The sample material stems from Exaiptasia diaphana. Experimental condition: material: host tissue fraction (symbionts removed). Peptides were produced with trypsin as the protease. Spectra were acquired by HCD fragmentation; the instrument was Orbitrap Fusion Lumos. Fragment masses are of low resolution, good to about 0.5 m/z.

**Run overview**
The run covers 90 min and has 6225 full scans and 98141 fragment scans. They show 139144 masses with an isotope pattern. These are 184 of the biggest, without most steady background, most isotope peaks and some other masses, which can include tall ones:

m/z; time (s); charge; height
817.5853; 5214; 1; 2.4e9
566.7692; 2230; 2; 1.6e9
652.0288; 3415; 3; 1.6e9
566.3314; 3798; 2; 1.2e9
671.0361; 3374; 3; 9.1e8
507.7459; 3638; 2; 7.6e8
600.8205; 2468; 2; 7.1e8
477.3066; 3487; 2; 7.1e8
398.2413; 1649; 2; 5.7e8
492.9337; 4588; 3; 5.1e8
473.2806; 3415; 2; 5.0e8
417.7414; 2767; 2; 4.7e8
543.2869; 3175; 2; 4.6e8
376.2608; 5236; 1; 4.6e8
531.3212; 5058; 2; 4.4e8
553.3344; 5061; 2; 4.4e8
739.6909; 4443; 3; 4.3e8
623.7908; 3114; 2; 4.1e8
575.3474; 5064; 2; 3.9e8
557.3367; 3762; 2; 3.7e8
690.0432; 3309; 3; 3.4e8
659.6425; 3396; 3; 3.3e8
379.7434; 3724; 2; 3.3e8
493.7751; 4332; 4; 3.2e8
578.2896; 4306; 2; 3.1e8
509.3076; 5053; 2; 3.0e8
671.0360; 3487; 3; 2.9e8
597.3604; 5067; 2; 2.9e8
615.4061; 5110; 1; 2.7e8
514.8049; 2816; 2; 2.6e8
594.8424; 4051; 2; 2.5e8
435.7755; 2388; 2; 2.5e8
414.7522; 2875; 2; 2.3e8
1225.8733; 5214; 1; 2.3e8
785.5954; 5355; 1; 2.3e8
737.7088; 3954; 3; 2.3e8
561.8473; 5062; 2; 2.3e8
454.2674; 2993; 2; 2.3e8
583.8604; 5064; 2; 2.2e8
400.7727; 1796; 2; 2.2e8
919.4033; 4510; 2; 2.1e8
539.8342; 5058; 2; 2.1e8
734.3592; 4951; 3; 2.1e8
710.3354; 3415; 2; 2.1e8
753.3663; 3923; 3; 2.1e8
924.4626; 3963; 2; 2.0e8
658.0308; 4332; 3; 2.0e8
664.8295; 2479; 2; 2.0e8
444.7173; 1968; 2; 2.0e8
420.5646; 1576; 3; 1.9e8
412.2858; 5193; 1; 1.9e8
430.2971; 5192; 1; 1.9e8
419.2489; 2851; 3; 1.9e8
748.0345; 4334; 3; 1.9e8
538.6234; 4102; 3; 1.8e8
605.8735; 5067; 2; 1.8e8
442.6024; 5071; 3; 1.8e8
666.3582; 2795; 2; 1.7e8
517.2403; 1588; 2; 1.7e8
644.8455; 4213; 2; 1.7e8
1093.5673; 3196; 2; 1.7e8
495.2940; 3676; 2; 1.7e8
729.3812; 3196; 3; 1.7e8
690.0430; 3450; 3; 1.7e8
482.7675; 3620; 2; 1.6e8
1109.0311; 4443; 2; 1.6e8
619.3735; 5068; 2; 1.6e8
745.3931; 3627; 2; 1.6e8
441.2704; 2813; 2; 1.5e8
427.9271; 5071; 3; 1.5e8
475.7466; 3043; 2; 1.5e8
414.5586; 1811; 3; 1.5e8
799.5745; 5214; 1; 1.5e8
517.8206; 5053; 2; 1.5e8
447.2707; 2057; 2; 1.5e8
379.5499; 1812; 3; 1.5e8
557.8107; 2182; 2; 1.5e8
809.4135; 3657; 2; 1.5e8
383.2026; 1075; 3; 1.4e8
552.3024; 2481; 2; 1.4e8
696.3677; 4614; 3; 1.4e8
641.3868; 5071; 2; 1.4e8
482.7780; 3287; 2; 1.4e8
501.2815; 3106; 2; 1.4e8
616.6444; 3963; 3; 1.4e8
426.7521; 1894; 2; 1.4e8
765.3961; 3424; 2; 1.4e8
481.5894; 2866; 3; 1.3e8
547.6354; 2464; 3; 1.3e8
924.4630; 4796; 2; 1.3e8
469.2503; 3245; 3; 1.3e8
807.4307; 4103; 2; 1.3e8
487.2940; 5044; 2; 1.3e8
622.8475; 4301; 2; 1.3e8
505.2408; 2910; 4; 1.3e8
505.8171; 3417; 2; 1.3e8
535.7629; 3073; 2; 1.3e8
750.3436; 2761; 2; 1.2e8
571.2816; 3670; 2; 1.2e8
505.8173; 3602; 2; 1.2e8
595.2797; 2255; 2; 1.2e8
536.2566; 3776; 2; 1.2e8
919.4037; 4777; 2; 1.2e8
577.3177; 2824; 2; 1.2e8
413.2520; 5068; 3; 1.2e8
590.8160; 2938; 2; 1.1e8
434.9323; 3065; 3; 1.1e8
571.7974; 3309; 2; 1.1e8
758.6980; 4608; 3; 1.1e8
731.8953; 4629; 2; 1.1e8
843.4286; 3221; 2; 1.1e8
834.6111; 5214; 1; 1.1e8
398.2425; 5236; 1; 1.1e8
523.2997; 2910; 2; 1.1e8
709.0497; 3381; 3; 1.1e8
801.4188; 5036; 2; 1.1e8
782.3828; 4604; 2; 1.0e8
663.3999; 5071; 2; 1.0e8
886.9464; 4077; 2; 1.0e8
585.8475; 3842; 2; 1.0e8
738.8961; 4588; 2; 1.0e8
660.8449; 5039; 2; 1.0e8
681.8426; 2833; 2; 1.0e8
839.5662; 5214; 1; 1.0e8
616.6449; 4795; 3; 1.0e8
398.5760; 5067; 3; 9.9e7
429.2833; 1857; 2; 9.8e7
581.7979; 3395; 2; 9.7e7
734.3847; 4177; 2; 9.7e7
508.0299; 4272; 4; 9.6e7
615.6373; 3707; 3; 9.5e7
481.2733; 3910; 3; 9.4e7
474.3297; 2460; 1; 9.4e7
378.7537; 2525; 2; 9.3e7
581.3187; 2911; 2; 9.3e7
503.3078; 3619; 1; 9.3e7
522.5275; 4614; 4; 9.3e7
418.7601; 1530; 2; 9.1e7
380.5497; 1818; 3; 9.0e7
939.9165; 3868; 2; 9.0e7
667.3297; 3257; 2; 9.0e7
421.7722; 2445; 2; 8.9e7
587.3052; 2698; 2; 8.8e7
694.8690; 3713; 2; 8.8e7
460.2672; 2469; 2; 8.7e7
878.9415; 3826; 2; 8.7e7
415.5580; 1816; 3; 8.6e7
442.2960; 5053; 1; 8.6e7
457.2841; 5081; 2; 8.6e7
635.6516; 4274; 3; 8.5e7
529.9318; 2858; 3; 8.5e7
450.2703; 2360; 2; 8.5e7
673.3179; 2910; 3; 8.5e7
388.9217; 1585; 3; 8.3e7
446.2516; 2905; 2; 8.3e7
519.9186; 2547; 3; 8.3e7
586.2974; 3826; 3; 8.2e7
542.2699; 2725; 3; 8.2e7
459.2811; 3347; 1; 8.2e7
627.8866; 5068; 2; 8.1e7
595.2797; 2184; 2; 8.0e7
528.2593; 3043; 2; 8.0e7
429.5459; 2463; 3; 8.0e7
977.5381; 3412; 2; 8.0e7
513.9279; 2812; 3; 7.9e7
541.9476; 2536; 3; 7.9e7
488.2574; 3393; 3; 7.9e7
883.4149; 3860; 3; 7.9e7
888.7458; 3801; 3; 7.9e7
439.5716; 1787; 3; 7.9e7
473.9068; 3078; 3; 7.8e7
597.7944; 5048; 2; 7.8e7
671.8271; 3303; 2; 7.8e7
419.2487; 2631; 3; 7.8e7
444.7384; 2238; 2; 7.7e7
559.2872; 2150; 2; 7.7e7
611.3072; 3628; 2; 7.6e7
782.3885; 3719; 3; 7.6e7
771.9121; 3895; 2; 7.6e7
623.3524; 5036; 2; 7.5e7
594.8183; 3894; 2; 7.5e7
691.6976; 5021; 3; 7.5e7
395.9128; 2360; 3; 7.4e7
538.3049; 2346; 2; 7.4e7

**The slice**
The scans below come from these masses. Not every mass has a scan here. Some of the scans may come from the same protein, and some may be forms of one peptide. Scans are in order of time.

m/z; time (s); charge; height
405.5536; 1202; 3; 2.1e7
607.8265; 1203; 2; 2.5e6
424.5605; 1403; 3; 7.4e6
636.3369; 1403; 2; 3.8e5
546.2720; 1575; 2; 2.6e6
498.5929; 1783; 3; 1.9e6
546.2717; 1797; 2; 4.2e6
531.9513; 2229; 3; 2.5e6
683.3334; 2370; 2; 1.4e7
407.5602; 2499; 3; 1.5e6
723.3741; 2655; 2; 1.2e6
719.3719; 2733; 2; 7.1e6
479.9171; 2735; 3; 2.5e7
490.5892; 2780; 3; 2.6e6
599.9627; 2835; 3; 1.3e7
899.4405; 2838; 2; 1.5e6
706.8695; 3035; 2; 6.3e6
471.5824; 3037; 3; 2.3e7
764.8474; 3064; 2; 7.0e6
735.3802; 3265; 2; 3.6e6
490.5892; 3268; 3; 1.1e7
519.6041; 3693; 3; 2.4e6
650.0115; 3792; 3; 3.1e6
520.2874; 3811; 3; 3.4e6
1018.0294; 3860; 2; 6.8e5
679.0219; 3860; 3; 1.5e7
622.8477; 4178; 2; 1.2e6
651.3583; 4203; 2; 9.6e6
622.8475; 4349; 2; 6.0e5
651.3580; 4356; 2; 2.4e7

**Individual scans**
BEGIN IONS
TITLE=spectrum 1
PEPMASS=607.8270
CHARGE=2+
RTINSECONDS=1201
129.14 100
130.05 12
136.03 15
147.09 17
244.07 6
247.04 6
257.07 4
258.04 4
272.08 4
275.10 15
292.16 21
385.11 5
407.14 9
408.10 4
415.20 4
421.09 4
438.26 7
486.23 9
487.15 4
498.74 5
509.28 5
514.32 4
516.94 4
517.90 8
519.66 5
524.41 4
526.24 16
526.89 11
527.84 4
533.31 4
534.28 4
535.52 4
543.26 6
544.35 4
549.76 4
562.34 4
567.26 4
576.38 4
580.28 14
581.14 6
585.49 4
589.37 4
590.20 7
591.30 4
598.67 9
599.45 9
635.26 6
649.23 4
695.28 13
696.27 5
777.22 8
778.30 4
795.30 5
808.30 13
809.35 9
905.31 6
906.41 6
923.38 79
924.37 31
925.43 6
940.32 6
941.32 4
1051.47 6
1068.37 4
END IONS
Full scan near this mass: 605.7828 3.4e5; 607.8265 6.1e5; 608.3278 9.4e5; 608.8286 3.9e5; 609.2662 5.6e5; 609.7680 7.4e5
Matched peaks: y1 147.09 | y2 275.10 | y3 438.26 | y4 509.28 | y5 580.28 | y6 695.28 | y7 808.30 | y8 923.38 | y9++ 526.24 | b2 292.16 | b3 407.14 | b5 635.26 | b7 777.22 | b8 940.32 | b9 1068.37 | y2-H2O 257.07 | y2-NH3 258.04 | y3-NH3 421.09 | y8-H2O 905.31 | y1-H2O or y2-H2O++ 129.14 | parent-H2O++ 598.67 | b3 13C 408.10 | y5 13C 581.14 | y6 13C 696.27 | b7 13C 778.30 | y7 13C 809.35 | y8 13C 924.37 | b8 13C 941.32
Call: YKDLDAAYKK
Assignment confidence: 99%

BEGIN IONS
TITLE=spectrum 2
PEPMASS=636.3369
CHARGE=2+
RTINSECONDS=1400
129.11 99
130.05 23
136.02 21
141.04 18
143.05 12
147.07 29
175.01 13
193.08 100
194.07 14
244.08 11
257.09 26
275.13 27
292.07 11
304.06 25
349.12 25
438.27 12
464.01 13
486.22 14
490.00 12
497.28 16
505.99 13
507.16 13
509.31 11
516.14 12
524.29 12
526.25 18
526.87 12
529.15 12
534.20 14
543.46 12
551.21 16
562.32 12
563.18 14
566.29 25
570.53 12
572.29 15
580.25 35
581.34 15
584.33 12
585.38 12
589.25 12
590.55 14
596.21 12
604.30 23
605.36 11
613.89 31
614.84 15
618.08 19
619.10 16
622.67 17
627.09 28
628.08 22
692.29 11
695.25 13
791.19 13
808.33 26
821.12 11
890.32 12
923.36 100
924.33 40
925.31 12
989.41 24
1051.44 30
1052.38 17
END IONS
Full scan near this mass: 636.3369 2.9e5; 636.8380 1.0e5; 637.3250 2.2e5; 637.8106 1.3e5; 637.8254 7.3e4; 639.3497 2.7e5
Against scan 1, the neutral mass is about 57.02 Da heavier. Shared peaks include scan 1's y2, y3, y4, y5, y6, y7, y8 and y9++. Moved by the same mass: scan 1's b2 to 349.12, b3 to 464.01, b5 to 692.29.
Matched peaks: y1 147.07 | y2 275.13 | y3 438.27 | y4 509.31 | y5 580.25 | y6 695.25 | y7 808.33 | y8 923.36 | y9 1051.44 | y9++ 526.25 | b2 349.12 | b3 464.01 | b5 692.29 | y1-H2O 129.11 | y2-H2O 257.09 | a1 193.08 | imm. Y 136.02 | y5 13C 581.34 | y8 13C 924.33 | y9 13C 1052.38
Call: [Carbamidomethyl]-YKDLDAAYKK
Assignment confidence: 90%

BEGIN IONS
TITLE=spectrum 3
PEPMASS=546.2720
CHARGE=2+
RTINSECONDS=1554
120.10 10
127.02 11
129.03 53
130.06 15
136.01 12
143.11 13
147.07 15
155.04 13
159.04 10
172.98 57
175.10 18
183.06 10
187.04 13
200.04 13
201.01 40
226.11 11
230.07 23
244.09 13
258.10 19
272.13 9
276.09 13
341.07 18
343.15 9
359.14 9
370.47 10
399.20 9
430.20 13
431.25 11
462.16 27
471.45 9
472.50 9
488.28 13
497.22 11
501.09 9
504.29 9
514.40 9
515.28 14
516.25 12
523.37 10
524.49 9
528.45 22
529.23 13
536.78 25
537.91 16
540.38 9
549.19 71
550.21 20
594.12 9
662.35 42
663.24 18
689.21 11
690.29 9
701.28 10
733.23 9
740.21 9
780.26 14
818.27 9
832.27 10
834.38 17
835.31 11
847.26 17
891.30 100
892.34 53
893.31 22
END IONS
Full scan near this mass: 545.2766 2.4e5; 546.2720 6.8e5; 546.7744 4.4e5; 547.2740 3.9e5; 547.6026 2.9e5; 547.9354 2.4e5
Matched peaks: y1 175.10 | y2 276.09 | y4 462.16 | y5 549.19 | y6 662.35 | y7 834.38 | y8 891.30 | b2 201.01 | b3 258.10 | b4 430.20 | b2-H2O 183.06 | a2 172.98 | a3 230.07 | y5 13C 550.21 | y6 13C 663.24 | y7 13C 835.31 | y8 13C 892.34
Call: AEGD[Carbamidomethyl]LSSVTR
Assignment confidence: 90%

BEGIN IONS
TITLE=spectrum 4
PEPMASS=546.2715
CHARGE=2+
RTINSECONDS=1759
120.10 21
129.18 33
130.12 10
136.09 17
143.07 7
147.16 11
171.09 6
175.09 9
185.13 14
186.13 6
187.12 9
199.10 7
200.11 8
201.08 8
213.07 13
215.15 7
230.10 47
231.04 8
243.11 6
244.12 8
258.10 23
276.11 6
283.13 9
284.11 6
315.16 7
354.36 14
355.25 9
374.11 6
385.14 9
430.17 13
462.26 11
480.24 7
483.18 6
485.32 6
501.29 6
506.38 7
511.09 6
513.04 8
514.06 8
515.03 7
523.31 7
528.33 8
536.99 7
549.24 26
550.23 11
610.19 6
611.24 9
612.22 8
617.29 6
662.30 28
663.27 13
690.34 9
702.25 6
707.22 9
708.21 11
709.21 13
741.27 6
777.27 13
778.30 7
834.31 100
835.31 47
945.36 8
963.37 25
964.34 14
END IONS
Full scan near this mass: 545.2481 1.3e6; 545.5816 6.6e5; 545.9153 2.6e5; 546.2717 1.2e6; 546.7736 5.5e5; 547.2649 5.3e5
The same precursor as scan 3, but 3 min later. A modification may sit on another residue here, which would move the fragments between the two sites. Recurring here: that scan's b4, y1, y2, y4, y5 and y6.
Matched peaks: y1 175.09 | y2 276.11 | y4 462.26 | y5 549.24 | y6 662.30 | y7 777.27 | y8 834.31 | y9 963.37 | b1 129.18 | b2 258.10 | b3 315.16 | b4 430.17 | y9-H2O 945.36 | a2 230.10 | y5 13C 550.23 | y6 13C 663.27 | y7 13C 778.30 | y8 13C 835.31 | y9 13C 964.34
Call: [Carbamidomethyl]-AEGDLSSVTR
Assignment confidence: 80%
Alternative assignments: AE[Carbamidomethyl]GDLSSVTR (5%)

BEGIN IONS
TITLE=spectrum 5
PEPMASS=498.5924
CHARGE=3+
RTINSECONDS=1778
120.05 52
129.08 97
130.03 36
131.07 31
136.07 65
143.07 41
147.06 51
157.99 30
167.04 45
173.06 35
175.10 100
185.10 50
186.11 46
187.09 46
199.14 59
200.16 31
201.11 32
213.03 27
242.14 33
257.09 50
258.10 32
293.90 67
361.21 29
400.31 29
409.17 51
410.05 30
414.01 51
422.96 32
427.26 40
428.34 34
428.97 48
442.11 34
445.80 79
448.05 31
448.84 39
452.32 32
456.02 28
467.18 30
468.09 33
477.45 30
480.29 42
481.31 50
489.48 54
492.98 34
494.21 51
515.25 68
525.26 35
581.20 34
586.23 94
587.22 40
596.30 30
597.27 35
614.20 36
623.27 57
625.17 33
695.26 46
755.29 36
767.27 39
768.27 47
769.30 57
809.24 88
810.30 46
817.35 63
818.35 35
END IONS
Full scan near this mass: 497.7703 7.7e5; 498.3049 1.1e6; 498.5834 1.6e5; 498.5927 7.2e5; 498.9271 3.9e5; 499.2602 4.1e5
Matched peaks: y1 147.06 | y3 409.17 | y5 581.20 | y6 695.26 | b4 442.11 | b6 614.20 | b8++ 400.31 | y9-H2O++ 467.18 | imm. F 120.05
Call: KELATANANATDFK
Assignment confidence: 99%

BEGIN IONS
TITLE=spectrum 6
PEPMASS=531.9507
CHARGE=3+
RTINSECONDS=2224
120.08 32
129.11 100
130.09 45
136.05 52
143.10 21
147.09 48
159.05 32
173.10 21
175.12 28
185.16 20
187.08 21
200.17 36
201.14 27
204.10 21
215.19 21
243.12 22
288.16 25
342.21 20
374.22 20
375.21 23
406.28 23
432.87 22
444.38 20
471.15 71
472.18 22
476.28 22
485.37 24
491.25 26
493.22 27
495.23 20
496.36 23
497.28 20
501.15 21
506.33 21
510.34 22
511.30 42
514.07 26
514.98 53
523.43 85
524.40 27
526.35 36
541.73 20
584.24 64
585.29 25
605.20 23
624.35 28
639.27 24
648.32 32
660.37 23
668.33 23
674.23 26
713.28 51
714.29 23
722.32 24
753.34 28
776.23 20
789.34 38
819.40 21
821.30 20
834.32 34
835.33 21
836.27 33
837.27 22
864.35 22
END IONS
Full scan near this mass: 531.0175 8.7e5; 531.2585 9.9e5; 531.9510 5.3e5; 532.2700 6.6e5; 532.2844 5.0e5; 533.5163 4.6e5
Matched peaks: y1 147.09 | y3 374.22 | y4 511.30 | y5 624.35 | y6 753.34 | b2++ 136.05 | b3 342.21 | b4 471.15 | b5 584.24 | b6 713.28 | y4-H2O 493.22 | y7-NH3 864.35 | a1 or y1-H2O 129.11 | a2 or y2-NH3 243.12 | b4 13C 472.18 | b5 13C 585.29 | b6 13C 714.29
Call: RNAELEQEIHNLK
Assignment confidence: 99%

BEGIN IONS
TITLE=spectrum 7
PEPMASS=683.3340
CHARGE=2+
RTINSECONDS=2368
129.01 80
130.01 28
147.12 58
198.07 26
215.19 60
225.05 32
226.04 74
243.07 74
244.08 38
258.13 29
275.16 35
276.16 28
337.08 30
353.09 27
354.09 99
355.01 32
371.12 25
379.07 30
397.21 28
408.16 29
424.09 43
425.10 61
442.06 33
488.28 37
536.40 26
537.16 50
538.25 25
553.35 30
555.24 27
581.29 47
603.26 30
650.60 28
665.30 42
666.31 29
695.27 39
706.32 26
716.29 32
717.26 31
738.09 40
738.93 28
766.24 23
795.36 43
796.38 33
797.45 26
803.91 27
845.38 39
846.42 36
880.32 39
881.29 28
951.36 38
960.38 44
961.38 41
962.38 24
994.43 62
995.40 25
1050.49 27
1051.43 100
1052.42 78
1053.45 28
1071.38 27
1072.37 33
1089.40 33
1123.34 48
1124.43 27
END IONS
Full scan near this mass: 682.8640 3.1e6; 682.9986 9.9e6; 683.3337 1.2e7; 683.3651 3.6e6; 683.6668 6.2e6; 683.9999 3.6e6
Relative to scan 5, the neutral mass is about 128.10 Da lighter. Recurring here: that scan's y1, y5 and y6.
Matched peaks: y1 147.12 | y5 581.29 | y6 695.27 | y7 766.24 | y8 880.32 | y9 951.36 | y10 1052.42 | y11 1123.34 | b2 243.07 | b11 1072.37 | y1-H2O 129.01 | y11-H2O++ 553.35 | b2-H2O 225.05 | b4-H2O 397.21 | a2 215.19 | y8 13C 881.29 | y10 13C 1053.45 | y11 13C 1124.43
Call: ELATANANATDFK
Assignment confidence: 90%

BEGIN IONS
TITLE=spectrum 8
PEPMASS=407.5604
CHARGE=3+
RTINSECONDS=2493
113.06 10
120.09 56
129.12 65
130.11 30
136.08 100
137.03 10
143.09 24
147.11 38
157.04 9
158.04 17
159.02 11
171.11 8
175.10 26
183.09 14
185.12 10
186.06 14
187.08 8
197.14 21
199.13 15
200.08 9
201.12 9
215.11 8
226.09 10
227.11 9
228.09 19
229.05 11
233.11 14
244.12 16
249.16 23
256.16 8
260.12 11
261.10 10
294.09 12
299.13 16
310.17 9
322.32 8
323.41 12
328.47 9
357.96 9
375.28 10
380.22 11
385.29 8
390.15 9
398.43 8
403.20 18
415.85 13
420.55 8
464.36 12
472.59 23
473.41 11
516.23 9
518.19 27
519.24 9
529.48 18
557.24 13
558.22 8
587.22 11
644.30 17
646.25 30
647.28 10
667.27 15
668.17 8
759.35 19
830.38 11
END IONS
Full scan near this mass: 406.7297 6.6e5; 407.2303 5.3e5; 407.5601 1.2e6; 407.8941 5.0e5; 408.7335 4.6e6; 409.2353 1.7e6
Matched peaks: y1 175.10 | y3 403.20 | y4 518.19 | y5 646.25 | y6 759.35 | y6++ 380.22 | y7 830.38 | y7++ 415.85 | y9++ 529.48 | y1-H2O 157.04 | y1-NH3 158.04 | b5-H2O 557.24 | imm. Y 136.08 | y4 13C 519.24 | y5 13C 647.28
Call: YLNALKDVER
Assignment confidence: 99%

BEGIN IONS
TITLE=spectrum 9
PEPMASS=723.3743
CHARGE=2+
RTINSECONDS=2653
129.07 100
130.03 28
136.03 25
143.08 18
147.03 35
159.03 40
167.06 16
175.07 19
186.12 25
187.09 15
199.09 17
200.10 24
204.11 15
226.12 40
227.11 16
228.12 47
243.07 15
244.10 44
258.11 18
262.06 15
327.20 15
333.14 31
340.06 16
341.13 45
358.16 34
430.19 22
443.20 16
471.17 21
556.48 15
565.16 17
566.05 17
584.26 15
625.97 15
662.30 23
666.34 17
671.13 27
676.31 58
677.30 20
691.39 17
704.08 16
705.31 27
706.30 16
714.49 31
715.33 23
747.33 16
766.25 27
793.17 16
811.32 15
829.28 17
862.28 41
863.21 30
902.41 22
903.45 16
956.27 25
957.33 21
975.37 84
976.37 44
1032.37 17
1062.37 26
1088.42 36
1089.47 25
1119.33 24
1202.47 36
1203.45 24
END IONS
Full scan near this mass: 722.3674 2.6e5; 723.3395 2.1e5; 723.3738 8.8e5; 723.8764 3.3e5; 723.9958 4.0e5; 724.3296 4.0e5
Matched peaks: y1 147.03 | y2 333.14 | y6 676.31 | y7 862.28 | y8 975.37 | y9 1088.42 | y10 1202.47 | b2 244.10 | b3 358.16 | b4 471.17 | b5 584.26 | y1-H2O 129.07 | b2-H2O 226.12 | b3-H2O 340.06 | b3-NH3 341.13 | a4 443.20 | parent-H2O++ 714.49 | imm. W 159.03 | y6 13C 677.30 | y7 13C 863.21 | y8 13C 976.37 | y9 13C 1089.47 | y10 13C 1203.45
Call: DKNILE[Carbamidomethyl]GQSAWK
Assignment confidence: 75%

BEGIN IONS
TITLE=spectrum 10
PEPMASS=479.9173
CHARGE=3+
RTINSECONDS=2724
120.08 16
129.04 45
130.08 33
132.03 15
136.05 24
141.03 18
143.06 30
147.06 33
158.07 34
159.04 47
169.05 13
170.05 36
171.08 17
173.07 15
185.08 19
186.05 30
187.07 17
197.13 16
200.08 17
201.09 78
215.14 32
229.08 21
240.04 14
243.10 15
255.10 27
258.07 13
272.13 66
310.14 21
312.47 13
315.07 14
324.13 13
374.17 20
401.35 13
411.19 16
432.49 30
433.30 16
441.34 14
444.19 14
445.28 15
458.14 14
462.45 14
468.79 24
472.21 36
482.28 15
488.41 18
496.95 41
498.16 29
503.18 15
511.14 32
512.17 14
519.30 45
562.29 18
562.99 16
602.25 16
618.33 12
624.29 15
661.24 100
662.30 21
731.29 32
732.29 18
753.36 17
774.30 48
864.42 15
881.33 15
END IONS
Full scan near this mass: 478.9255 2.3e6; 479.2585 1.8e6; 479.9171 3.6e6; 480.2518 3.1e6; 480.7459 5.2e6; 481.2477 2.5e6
Against scan 6, the neutral mass is about 156.10 Da lighter. Recurring here: scan 6's y1, y3, y4, y5 and y6. Shifted by that mass: that scan's b3 to 186.05 (b2 here), b4 to 315.07 (b3 here).
Matched peaks: y1 147.06 | y3 374.17 | y4 511.14 | y5 624.29 | y6 753.36 | y7 881.33 | y7++ 441.34 | y9++ 562.29 | b2 186.05 | b3 315.07 | y1-H2O 129.04 | y2-NH3 243.10 | b2-NH3 169.05 | b4-NH3 411.19 | a2 158.07 | y4 13C 512.17
Call: NAELEQEIHNLK
Assignment confidence: 99%

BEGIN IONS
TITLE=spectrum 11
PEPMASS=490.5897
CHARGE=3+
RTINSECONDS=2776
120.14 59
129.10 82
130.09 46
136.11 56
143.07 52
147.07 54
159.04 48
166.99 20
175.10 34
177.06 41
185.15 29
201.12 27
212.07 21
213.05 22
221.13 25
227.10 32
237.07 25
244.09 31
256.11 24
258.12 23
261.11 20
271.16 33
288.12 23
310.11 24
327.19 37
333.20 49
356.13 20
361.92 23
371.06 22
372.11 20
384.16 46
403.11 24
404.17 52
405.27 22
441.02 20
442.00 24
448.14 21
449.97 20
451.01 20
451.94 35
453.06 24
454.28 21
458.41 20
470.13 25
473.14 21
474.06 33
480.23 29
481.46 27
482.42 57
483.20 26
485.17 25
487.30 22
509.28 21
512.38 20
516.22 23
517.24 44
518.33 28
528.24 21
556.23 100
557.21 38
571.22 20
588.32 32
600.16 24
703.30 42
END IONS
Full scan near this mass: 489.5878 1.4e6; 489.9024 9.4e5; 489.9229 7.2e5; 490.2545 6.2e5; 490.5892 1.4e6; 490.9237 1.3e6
Matched peaks: none made
Call: unidentified

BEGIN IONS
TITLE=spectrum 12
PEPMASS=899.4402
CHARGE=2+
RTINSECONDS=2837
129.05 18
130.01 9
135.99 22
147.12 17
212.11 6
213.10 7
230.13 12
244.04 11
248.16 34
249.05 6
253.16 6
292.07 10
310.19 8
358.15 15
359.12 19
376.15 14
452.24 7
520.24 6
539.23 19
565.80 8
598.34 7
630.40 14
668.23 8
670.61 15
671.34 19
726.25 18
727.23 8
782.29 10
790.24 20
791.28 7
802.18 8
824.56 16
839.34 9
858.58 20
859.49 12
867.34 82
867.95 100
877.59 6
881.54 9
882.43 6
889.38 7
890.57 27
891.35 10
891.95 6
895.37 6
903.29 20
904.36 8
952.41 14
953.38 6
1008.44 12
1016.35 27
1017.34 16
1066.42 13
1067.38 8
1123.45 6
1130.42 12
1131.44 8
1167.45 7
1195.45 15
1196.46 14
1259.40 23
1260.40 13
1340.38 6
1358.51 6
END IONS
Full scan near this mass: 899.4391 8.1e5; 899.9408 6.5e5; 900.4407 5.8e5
Matched peaks: y1 147.12 | y2 248.16 | y3 376.15 | y4 539.23 | y5 668.23 | y6 782.29 | y7 895.37 | y8 1008.44 | y9 1123.45 | b6 790.24 | b7 903.29 | b7++ 452.24 | b8 1016.35 | b9 1130.42 | b9++ 565.80 | b10 1259.40 | b10++ 630.40 | y1-H2O 129.05 | y2-H2O 230.13 | y3-H2O 358.15 | y3-NH3 359.12 | b2-NH3 253.16 | parent-H2O++ 890.57 | imm. Y 135.99 | b6 13C 791.28 | b7 13C 904.36 | b8 13C 1017.34 | b9 13C 1131.44 | b10 13C 1260.40
Call: LREM[Oxidation]EDLLNEYQTK
Assignment confidence: 99%

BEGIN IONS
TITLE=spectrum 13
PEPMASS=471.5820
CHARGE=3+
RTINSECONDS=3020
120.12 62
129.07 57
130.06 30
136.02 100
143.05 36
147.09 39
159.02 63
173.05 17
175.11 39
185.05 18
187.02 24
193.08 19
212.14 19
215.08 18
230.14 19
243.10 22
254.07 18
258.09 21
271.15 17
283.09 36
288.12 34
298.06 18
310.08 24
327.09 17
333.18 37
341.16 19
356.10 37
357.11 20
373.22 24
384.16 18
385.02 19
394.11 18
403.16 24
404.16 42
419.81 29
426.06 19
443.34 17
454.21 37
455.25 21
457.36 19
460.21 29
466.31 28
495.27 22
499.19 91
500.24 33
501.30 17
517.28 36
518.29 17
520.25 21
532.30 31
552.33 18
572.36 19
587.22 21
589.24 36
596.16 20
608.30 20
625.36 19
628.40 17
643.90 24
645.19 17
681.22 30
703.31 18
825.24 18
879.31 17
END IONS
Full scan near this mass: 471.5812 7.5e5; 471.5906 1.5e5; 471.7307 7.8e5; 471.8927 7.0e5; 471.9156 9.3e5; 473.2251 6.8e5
Matched peaks: y1 147.09 | y2 333.18 | y3 404.16 | y4 517.28 | y6 703.31 | b2 271.15 | b2++ 136.02 | b3 384.16 | b4 499.19 | y1-H2O 129.07 | b2-NH3 254.07 | a2 243.10 | b6++ or a3 356.10 | imm. W 159.02 | b4 13C 500.24
Call: NRIDPNDALAWK
Assignment confidence: 99%

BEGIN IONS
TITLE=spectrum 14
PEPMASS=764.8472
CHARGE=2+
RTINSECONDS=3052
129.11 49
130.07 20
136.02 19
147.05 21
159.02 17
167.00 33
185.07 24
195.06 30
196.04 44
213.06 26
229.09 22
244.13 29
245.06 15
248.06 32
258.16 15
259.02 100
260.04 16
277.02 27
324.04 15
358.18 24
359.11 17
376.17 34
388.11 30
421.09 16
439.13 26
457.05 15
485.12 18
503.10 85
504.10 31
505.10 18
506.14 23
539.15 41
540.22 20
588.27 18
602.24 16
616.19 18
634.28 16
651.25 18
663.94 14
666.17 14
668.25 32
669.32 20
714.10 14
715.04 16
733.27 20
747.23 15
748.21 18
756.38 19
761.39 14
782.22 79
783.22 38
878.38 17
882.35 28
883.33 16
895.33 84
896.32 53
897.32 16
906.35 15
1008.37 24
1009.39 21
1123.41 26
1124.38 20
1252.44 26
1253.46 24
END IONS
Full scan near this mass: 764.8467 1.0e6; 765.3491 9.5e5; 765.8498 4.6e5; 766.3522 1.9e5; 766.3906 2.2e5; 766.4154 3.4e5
Compared with scan 12, the neutral mass is about 269.19 Da lighter. Shared peaks include that scan's y2, y3, y4, y5, y6, y7, y8 and y9. Moved by the same mass: scan 12's b8 to 747.23 (b6 here).
Matched peaks: y1 147.05 | y2 248.06 | y3 376.17 | y4 539.15 | y5 668.25 | y6 782.22 | y7 895.33 | y8 1008.37 | y9 1123.41 | y10 1252.44 | b2 277.02 | b6 747.23 | y5-NH3 651.25 | b2-H2O 259.02 | b4-H2O 503.10 | b5-H2O 616.19 | imm. Y 136.02 | b4-H2O 13C 504.10 | y6 13C 783.22 | y7 13C 896.32 | y9 13C 1124.38 | y10 13C 1253.46
Call: EM[Oxidation]EDLLNEYQTK
Assignment confidence: 99%

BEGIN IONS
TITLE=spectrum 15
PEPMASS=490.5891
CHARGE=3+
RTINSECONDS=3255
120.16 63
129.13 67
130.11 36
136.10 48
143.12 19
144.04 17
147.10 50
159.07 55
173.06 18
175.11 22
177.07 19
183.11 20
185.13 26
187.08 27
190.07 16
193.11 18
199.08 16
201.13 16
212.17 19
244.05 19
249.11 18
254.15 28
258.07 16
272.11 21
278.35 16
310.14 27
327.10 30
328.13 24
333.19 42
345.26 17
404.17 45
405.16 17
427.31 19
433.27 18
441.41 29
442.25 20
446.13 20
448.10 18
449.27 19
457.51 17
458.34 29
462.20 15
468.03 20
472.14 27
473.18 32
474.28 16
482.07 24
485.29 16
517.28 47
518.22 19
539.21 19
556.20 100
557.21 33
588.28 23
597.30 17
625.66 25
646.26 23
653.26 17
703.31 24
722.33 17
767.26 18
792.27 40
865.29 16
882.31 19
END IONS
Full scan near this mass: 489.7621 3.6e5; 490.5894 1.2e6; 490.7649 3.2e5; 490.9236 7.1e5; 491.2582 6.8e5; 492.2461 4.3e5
Against scan 13, this peptide measures about 57.02 Da heavier. The peaks in common include scan 13's b2++, y1, y2, y3, y4 and y6. Moved by the same mass: that scan's b4 to 556.20.
Matched peaks: y1 147.10 | y2 333.19 | y3 404.17 | y4 517.28 | y5 588.28 | y6 703.31 | b2++ 136.10 | b4 556.20 | b5 653.26 | b5++ 327.10 | b6 767.26 | b7 882.31 | y1-H2O 129.13 | b4-NH3 539.21 | imm. W 159.07 | y3 13C 405.16 | y4 13C 518.22 | b4 13C 557.21
Call: NRID[Carbamidomethyl]PNDALAWK
Assignment confidence: 50%
Alternative assignments: [Carbamidomethyl]-NRIDPNDALAWK (15%)

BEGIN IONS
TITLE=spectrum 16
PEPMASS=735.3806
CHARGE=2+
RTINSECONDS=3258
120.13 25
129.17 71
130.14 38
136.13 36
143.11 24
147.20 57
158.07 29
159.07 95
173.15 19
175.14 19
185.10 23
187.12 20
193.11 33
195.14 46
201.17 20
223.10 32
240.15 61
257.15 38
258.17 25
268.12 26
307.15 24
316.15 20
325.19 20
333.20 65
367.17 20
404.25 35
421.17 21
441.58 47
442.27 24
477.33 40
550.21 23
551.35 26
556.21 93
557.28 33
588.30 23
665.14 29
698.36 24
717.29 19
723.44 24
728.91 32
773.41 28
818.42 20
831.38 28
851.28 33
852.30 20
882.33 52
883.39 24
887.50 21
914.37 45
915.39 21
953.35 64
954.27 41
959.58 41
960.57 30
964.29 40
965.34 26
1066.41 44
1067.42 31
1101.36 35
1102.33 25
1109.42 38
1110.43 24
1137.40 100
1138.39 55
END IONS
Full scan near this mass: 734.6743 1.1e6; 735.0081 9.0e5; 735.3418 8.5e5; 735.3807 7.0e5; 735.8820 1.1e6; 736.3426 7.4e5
Matched peaks: y1 147.20 | y2 333.20 | y3 404.25 | y5 588.30 | y8 914.37 | b4 556.21 | b7 882.33 | b8 953.35 | b8++ 477.33 | b9 1066.41 | b10 1137.40 | y2-NH3 316.15 | b3-NH3 367.17 | imm. W 159.07 | b4 13C 557.28 | b7 13C 883.39 | y8 13C 915.39 | b8 13C 954.27 | b9 13C 1067.42 | b10 13C 1138.39
Call: NRID[Carbamidomethyl]PNDALAWK
Assignment confidence: 50%
Alternative assignments: [Carbamidomethyl]-NRIDPNDALAWK (25%)

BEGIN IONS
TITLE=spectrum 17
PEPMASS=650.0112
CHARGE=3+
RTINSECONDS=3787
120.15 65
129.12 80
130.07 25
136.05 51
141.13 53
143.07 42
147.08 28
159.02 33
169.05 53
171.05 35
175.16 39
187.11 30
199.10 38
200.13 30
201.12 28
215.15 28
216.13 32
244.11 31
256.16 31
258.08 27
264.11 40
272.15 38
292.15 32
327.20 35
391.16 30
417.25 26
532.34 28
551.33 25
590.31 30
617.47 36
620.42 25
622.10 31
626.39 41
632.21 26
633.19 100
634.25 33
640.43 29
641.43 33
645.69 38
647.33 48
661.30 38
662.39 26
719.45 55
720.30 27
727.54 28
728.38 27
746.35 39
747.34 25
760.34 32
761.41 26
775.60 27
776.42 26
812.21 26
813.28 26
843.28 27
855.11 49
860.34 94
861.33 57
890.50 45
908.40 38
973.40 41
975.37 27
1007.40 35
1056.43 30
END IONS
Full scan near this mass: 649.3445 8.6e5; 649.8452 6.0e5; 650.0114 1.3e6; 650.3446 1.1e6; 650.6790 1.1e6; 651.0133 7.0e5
Matched peaks: y1 175.16 | y3 417.25 | y4 532.34 | y5 633.19 | y6 746.35 | y7 860.34 | y8 973.40 | y11++ 645.69 | y12++ 719.45 | y15++ 855.11 | y16++ 890.50 | y17+++ 626.39 | b2 169.05 | b4 327.20 | b10 975.37 | y7-NH3 843.28 | imm. F 120.15 | y5 13C 634.25 | y7 13C 861.33
Call: APASALFSTEINITDNKR
Assignment confidence: 99%

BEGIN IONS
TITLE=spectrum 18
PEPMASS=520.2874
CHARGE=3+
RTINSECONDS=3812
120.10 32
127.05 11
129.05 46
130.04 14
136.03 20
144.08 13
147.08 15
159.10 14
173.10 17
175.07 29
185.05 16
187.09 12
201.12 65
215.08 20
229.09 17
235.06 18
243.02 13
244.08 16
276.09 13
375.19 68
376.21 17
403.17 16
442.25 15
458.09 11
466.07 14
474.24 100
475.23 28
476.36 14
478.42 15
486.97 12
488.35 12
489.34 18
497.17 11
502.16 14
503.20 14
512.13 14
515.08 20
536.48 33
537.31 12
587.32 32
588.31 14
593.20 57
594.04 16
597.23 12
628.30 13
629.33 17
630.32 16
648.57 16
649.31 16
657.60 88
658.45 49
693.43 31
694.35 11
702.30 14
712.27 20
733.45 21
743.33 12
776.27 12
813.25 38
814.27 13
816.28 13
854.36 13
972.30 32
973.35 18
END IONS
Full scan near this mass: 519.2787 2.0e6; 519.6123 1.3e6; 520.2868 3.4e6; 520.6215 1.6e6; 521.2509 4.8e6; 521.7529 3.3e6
Matched peaks: y1 175.07 | y3 375.19 | y4 474.24 | y5 587.32 | y6 702.30 | b2 187.09 | b6 628.30 | b7 743.33 | b9 972.30 | b9++ 486.97 | b11++ 593.20 | b5-H2O 497.17 | a2 159.10 | y3 13C 376.21 | y4 13C 475.23 | y5 13C 588.31 | b9 13C 973.35
Call: ADKSILDNDLVSLR
Assignment confidence: 99%

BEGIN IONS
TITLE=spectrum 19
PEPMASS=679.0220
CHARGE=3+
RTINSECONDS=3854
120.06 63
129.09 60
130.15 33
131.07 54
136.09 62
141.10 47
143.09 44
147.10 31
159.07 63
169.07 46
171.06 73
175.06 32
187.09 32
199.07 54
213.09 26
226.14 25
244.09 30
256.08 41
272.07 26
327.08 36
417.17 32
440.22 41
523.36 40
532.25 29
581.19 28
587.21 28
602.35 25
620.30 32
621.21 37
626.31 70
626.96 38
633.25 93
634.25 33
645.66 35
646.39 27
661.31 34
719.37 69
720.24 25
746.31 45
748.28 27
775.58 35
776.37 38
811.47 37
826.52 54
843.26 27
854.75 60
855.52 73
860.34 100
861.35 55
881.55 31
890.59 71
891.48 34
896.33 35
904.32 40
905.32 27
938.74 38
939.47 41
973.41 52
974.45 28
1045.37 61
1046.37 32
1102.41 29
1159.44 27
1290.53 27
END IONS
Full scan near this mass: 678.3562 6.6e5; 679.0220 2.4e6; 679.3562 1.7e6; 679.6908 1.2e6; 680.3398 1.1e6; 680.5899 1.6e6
Against scan 17, the neutral mass is about 87.03 Da heavier. Shared peaks include scan 17's y5, y6, y7, y8, y12++, y15++, y16++ and y17+++. Moved by the same mass: scan 17's b2 to 256.08 (b3 here).
Matched peaks: y1 175.06 | y3 417.17 | y4 532.25 | y5 633.25 | y6 746.31 | y7 860.34 | y8 973.41 | y9 1102.41 | y10++ 602.35 | y11 1290.53 | y12++ 719.37 | y13++ 776.37 | y14++ 811.47 | y15++ 854.75 | y16++ 890.59 | y17++ 939.47 | y17+++ 626.31 | b2 159.07 | b3 256.08 | b4 327.08 | y7-NH3 843.26 | b7-NH3 581.19 | a2 131.07 | y11++ or b13++ 645.66 | imm. F 120.06 | y5 13C 634.25 | y7 13C 861.35
Call: SAPASALFSTEINITDNKR
Assignment confidence: 99%

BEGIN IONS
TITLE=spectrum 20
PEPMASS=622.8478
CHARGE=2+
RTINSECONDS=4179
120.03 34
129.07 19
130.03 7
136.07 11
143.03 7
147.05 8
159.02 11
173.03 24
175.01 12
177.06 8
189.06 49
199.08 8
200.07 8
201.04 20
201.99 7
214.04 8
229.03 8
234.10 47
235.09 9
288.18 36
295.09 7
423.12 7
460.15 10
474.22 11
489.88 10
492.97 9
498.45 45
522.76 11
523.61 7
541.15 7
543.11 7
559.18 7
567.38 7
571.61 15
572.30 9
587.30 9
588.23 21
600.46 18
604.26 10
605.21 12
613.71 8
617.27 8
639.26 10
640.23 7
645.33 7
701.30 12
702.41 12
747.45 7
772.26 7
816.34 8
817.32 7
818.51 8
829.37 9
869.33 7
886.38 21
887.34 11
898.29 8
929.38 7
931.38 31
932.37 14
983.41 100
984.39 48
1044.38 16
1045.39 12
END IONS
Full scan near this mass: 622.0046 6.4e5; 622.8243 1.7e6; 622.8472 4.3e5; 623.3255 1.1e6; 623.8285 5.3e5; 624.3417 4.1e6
Compared with scan 18, the neutral mass is about 314.16 Da lighter. Shared peaks include scan 18's y1, y4 and y5.
Matched peaks: y1 175.01 | y2 288.18 | y4 474.22 | y5 587.30 | y7 816.34 | y8 931.38 | y9 1044.38 | y9++ 522.76 | b2 201.04 | b5 543.11 | a2 173.03 | a9 929.38 | parent-H2O++ 613.71 | y8 13C 932.37 | y9 13C 1045.39
Call: SILDNDLVSLR
Assignment confidence: 99%

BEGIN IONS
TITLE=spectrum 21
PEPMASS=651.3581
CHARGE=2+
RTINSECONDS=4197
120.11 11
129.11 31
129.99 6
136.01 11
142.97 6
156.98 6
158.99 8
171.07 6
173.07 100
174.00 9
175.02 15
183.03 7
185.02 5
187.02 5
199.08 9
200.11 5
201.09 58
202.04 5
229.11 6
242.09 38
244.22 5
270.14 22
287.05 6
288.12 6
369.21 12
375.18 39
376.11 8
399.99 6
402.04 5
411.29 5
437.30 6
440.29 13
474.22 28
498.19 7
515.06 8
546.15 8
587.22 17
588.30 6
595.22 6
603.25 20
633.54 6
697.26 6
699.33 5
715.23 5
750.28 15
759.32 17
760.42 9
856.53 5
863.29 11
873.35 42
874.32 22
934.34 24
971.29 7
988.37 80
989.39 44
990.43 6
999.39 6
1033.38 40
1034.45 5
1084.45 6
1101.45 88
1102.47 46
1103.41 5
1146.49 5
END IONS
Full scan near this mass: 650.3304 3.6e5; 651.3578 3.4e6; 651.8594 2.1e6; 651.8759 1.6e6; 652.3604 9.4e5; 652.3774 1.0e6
Against scan 20, the neutral mass is about 57.02 Da heavier. The peaks in common include scan 20's b2, y1, y2, y4 and y5. Shifted by that mass: that scan's y7 to 873.35, y8 to 988.37, y9 to 1101.45.
Matched peaks: y1 175.02 | y2 288.12 | y3 375.18 | y4 474.22 | y5 587.22 | y6 759.32 | y7 873.35 | y7++ 437.30 | y8 988.37 | y9 1101.45 | b2 201.09 | b6 715.23 | y1-H2O 156.98 | y2-H2O 270.14 | y8-NH3 971.29 | y9-NH3 1084.45 | b2-H2O 183.03 | b6-H2O 697.26 | a2 173.07 | y3 13C 376.11 | y5 13C 588.30 | y6 13C 760.42 | y7 13C 874.32 | y8 13C 989.39 | y9 13C 1102.47
Call: SILDND[Carbamidomethyl]LVSLR
Assignment confidence: 90%

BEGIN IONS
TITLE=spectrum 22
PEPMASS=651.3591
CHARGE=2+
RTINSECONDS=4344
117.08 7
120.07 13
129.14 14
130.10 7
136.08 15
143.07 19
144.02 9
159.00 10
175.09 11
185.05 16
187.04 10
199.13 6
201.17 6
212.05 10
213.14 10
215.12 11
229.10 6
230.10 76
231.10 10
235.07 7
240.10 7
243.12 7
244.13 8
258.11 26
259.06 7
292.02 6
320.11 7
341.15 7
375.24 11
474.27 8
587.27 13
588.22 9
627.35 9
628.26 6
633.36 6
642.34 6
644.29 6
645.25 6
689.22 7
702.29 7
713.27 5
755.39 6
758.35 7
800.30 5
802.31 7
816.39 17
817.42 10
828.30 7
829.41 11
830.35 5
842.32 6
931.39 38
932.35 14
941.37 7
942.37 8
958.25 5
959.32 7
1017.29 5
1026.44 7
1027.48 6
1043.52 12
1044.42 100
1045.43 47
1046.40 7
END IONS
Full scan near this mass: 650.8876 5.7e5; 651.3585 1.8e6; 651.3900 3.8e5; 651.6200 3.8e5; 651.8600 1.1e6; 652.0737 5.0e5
Same precursor as scan 21, but 2 min later. A modification may sit on another residue here, which would move the fragments between the two sites. The peaks in common include scan 21's y1, y3, y4 and y5.
Matched peaks: y1 175.09 | y3 375.24 | y4 474.27 | y5 587.27 | y6 702.29 | y7 816.39 | y8 931.39 | y9 1044.42 | b2 258.11 | b7 828.30 | y9-H2O 1026.44 | b2-H2O 240.10 | a1 117.08 | a2 230.10 | a7 800.30 | parent-H2O++ 642.34 | y7 13C 817.42 | y8 13C 932.35 | y9 13C 1045.43
Call: [Carbamidomethyl]-SILDNDLVSLR
Assignment confidence: 60%

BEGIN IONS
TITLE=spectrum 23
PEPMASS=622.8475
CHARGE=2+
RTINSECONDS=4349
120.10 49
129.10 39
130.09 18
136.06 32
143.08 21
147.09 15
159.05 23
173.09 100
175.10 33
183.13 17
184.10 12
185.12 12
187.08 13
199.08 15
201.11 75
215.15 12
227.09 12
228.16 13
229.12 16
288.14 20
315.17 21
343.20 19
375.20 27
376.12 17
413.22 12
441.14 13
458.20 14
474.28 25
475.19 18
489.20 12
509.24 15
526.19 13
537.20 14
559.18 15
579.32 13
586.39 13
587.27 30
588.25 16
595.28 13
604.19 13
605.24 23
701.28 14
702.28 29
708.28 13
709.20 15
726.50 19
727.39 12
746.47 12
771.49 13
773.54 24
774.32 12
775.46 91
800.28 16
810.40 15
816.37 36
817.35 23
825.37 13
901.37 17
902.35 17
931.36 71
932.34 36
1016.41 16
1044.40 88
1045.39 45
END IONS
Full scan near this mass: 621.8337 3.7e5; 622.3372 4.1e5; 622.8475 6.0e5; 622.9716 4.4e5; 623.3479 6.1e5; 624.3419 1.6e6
Same precursor as scan 20, but 3 min later. The peaks in common include scan 20's b2, y1, y2, y4, y5, y7, y8 and y9.
Matched peaks: y1 175.10 | y2 288.14 | y3 375.20 | y4 474.28 | y5 587.27 | y6 702.28 | y7 816.37 | y8 931.36 | y9 1044.40 | y10++ 579.32 | b2 201.11 | b7 771.49 | b2-H2O 183.13 | b5-NH3 526.19 | a2 173.09 | y7 13C 817.35 | y8 13C 932.34 | y9 13C 1045.39
Call: SILDNDLVSLR
Assignment confidence: 99%

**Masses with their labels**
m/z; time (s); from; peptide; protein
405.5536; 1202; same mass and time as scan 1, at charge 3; YKDLDAAYKK; Uncharacterized protein (A0A913WWE5)
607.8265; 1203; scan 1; YKDLDAAYKK; Uncharacterized protein (A0A913WWE5)
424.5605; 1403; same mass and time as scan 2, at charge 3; [Carbamidomethyl]-YKDLDAAYKK; Uncharacterized protein (A0A913WWE5)
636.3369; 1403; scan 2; [Carbamidomethyl]-YKDLDAAYKK; Uncharacterized protein (A0A913WWE5)
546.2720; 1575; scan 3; AEGD[Carbamidomethyl]LSSVTR; Uncharacterized protein (A0A913WWE5)
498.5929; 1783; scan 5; KELATANANATDFK; Uncharacterized protein (A0A913WWE5)
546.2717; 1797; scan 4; [Carbamidomethyl]-AEGDLSSVTR (site uncertain); Uncharacterized protein (A0A913WWE5)
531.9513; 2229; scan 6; RNAELEQEIHNLK; Uncharacterized protein (A0A913WWE5)
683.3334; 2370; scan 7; ELATANANATDFK; Uncharacterized protein (A0A913WWE5)
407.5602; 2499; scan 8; YLNALKDVER; Uncharacterized protein (A0A913WWE5)
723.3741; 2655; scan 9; DKNILE[Carbamidomethyl]GQSAWK (uncertain); Uncharacterized protein (A0A913WWE5), if the peptide is right
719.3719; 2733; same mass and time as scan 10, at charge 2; NAELEQEIHNLK; Uncharacterized protein (A0A913WWE5)
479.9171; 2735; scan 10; NAELEQEIHNLK; Uncharacterized protein (A0A913WWE5)
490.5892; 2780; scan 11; unlabelled; -
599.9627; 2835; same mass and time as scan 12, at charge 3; LREM[Oxidation]EDLLNEYQTK; Uncharacterized protein (A0A913WWE5)
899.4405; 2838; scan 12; LREM[Oxidation]EDLLNEYQTK; Uncharacterized protein (A0A913WWE5)
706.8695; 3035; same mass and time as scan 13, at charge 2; NRIDPNDALAWK; Uncharacterized protein (A0A913WWE5)
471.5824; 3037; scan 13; NRIDPNDALAWK; Uncharacterized protein (A0A913WWE5)
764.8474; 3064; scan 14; EM[Oxidation]EDLLNEYQTK; Uncharacterized protein (A0A913WWE5)
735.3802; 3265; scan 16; NRID[Carbamidomethyl]PNDALAWK (only a guess); Uncharacterized protein (A0A913WWE5), if the peptide is right
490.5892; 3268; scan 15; NRID[Carbamidomethyl]PNDALAWK (uncertain); Uncharacterized protein (A0A913WWE5), if the peptide is right
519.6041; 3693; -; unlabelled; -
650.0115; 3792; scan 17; APASALFSTEINITDNKR; Uncharacterized protein (A0A913WWE5)
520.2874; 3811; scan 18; ADKSILDNDLVSLR; Uncharacterized protein (A0A913WWE5)
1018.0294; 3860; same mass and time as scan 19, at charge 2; SAPASALFSTEINITDNKR; Uncharacterized protein (A0A913WWE5)
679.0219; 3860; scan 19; SAPASALFSTEINITDNKR; Uncharacterized protein (A0A913WWE5)
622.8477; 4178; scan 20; SILDNDLVSLR; Uncharacterized protein (A0A913WWE5)
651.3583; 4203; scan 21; SILDND[Carbamidomethyl]LVSLR; Uncharacterized protein (A0A913WWE5)
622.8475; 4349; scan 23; SILDNDLVSLR; Uncharacterized protein (A0A913WWE5)
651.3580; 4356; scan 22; [Carbamidomethyl]-SILDNDLVSLR (uncertain); Uncharacterized protein (A0A913WWE5), if the peptide is right

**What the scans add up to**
- Scans 1, 2, 3, 4, 5, 6, 7, 8, 10, 12, 13, 14, 17, 18, 19, 20, 21 and 23: 14 peptides of Uncharacterized protein (A0A913WWE5). These scans cover residues 1932-1945, 1948-1957, 2029-2057, 2060-2073, 2079-2088, 2104-2129 and 2131-2143 of its 2825 residues. Scans 9, 15, 16 and 22 may belong here too.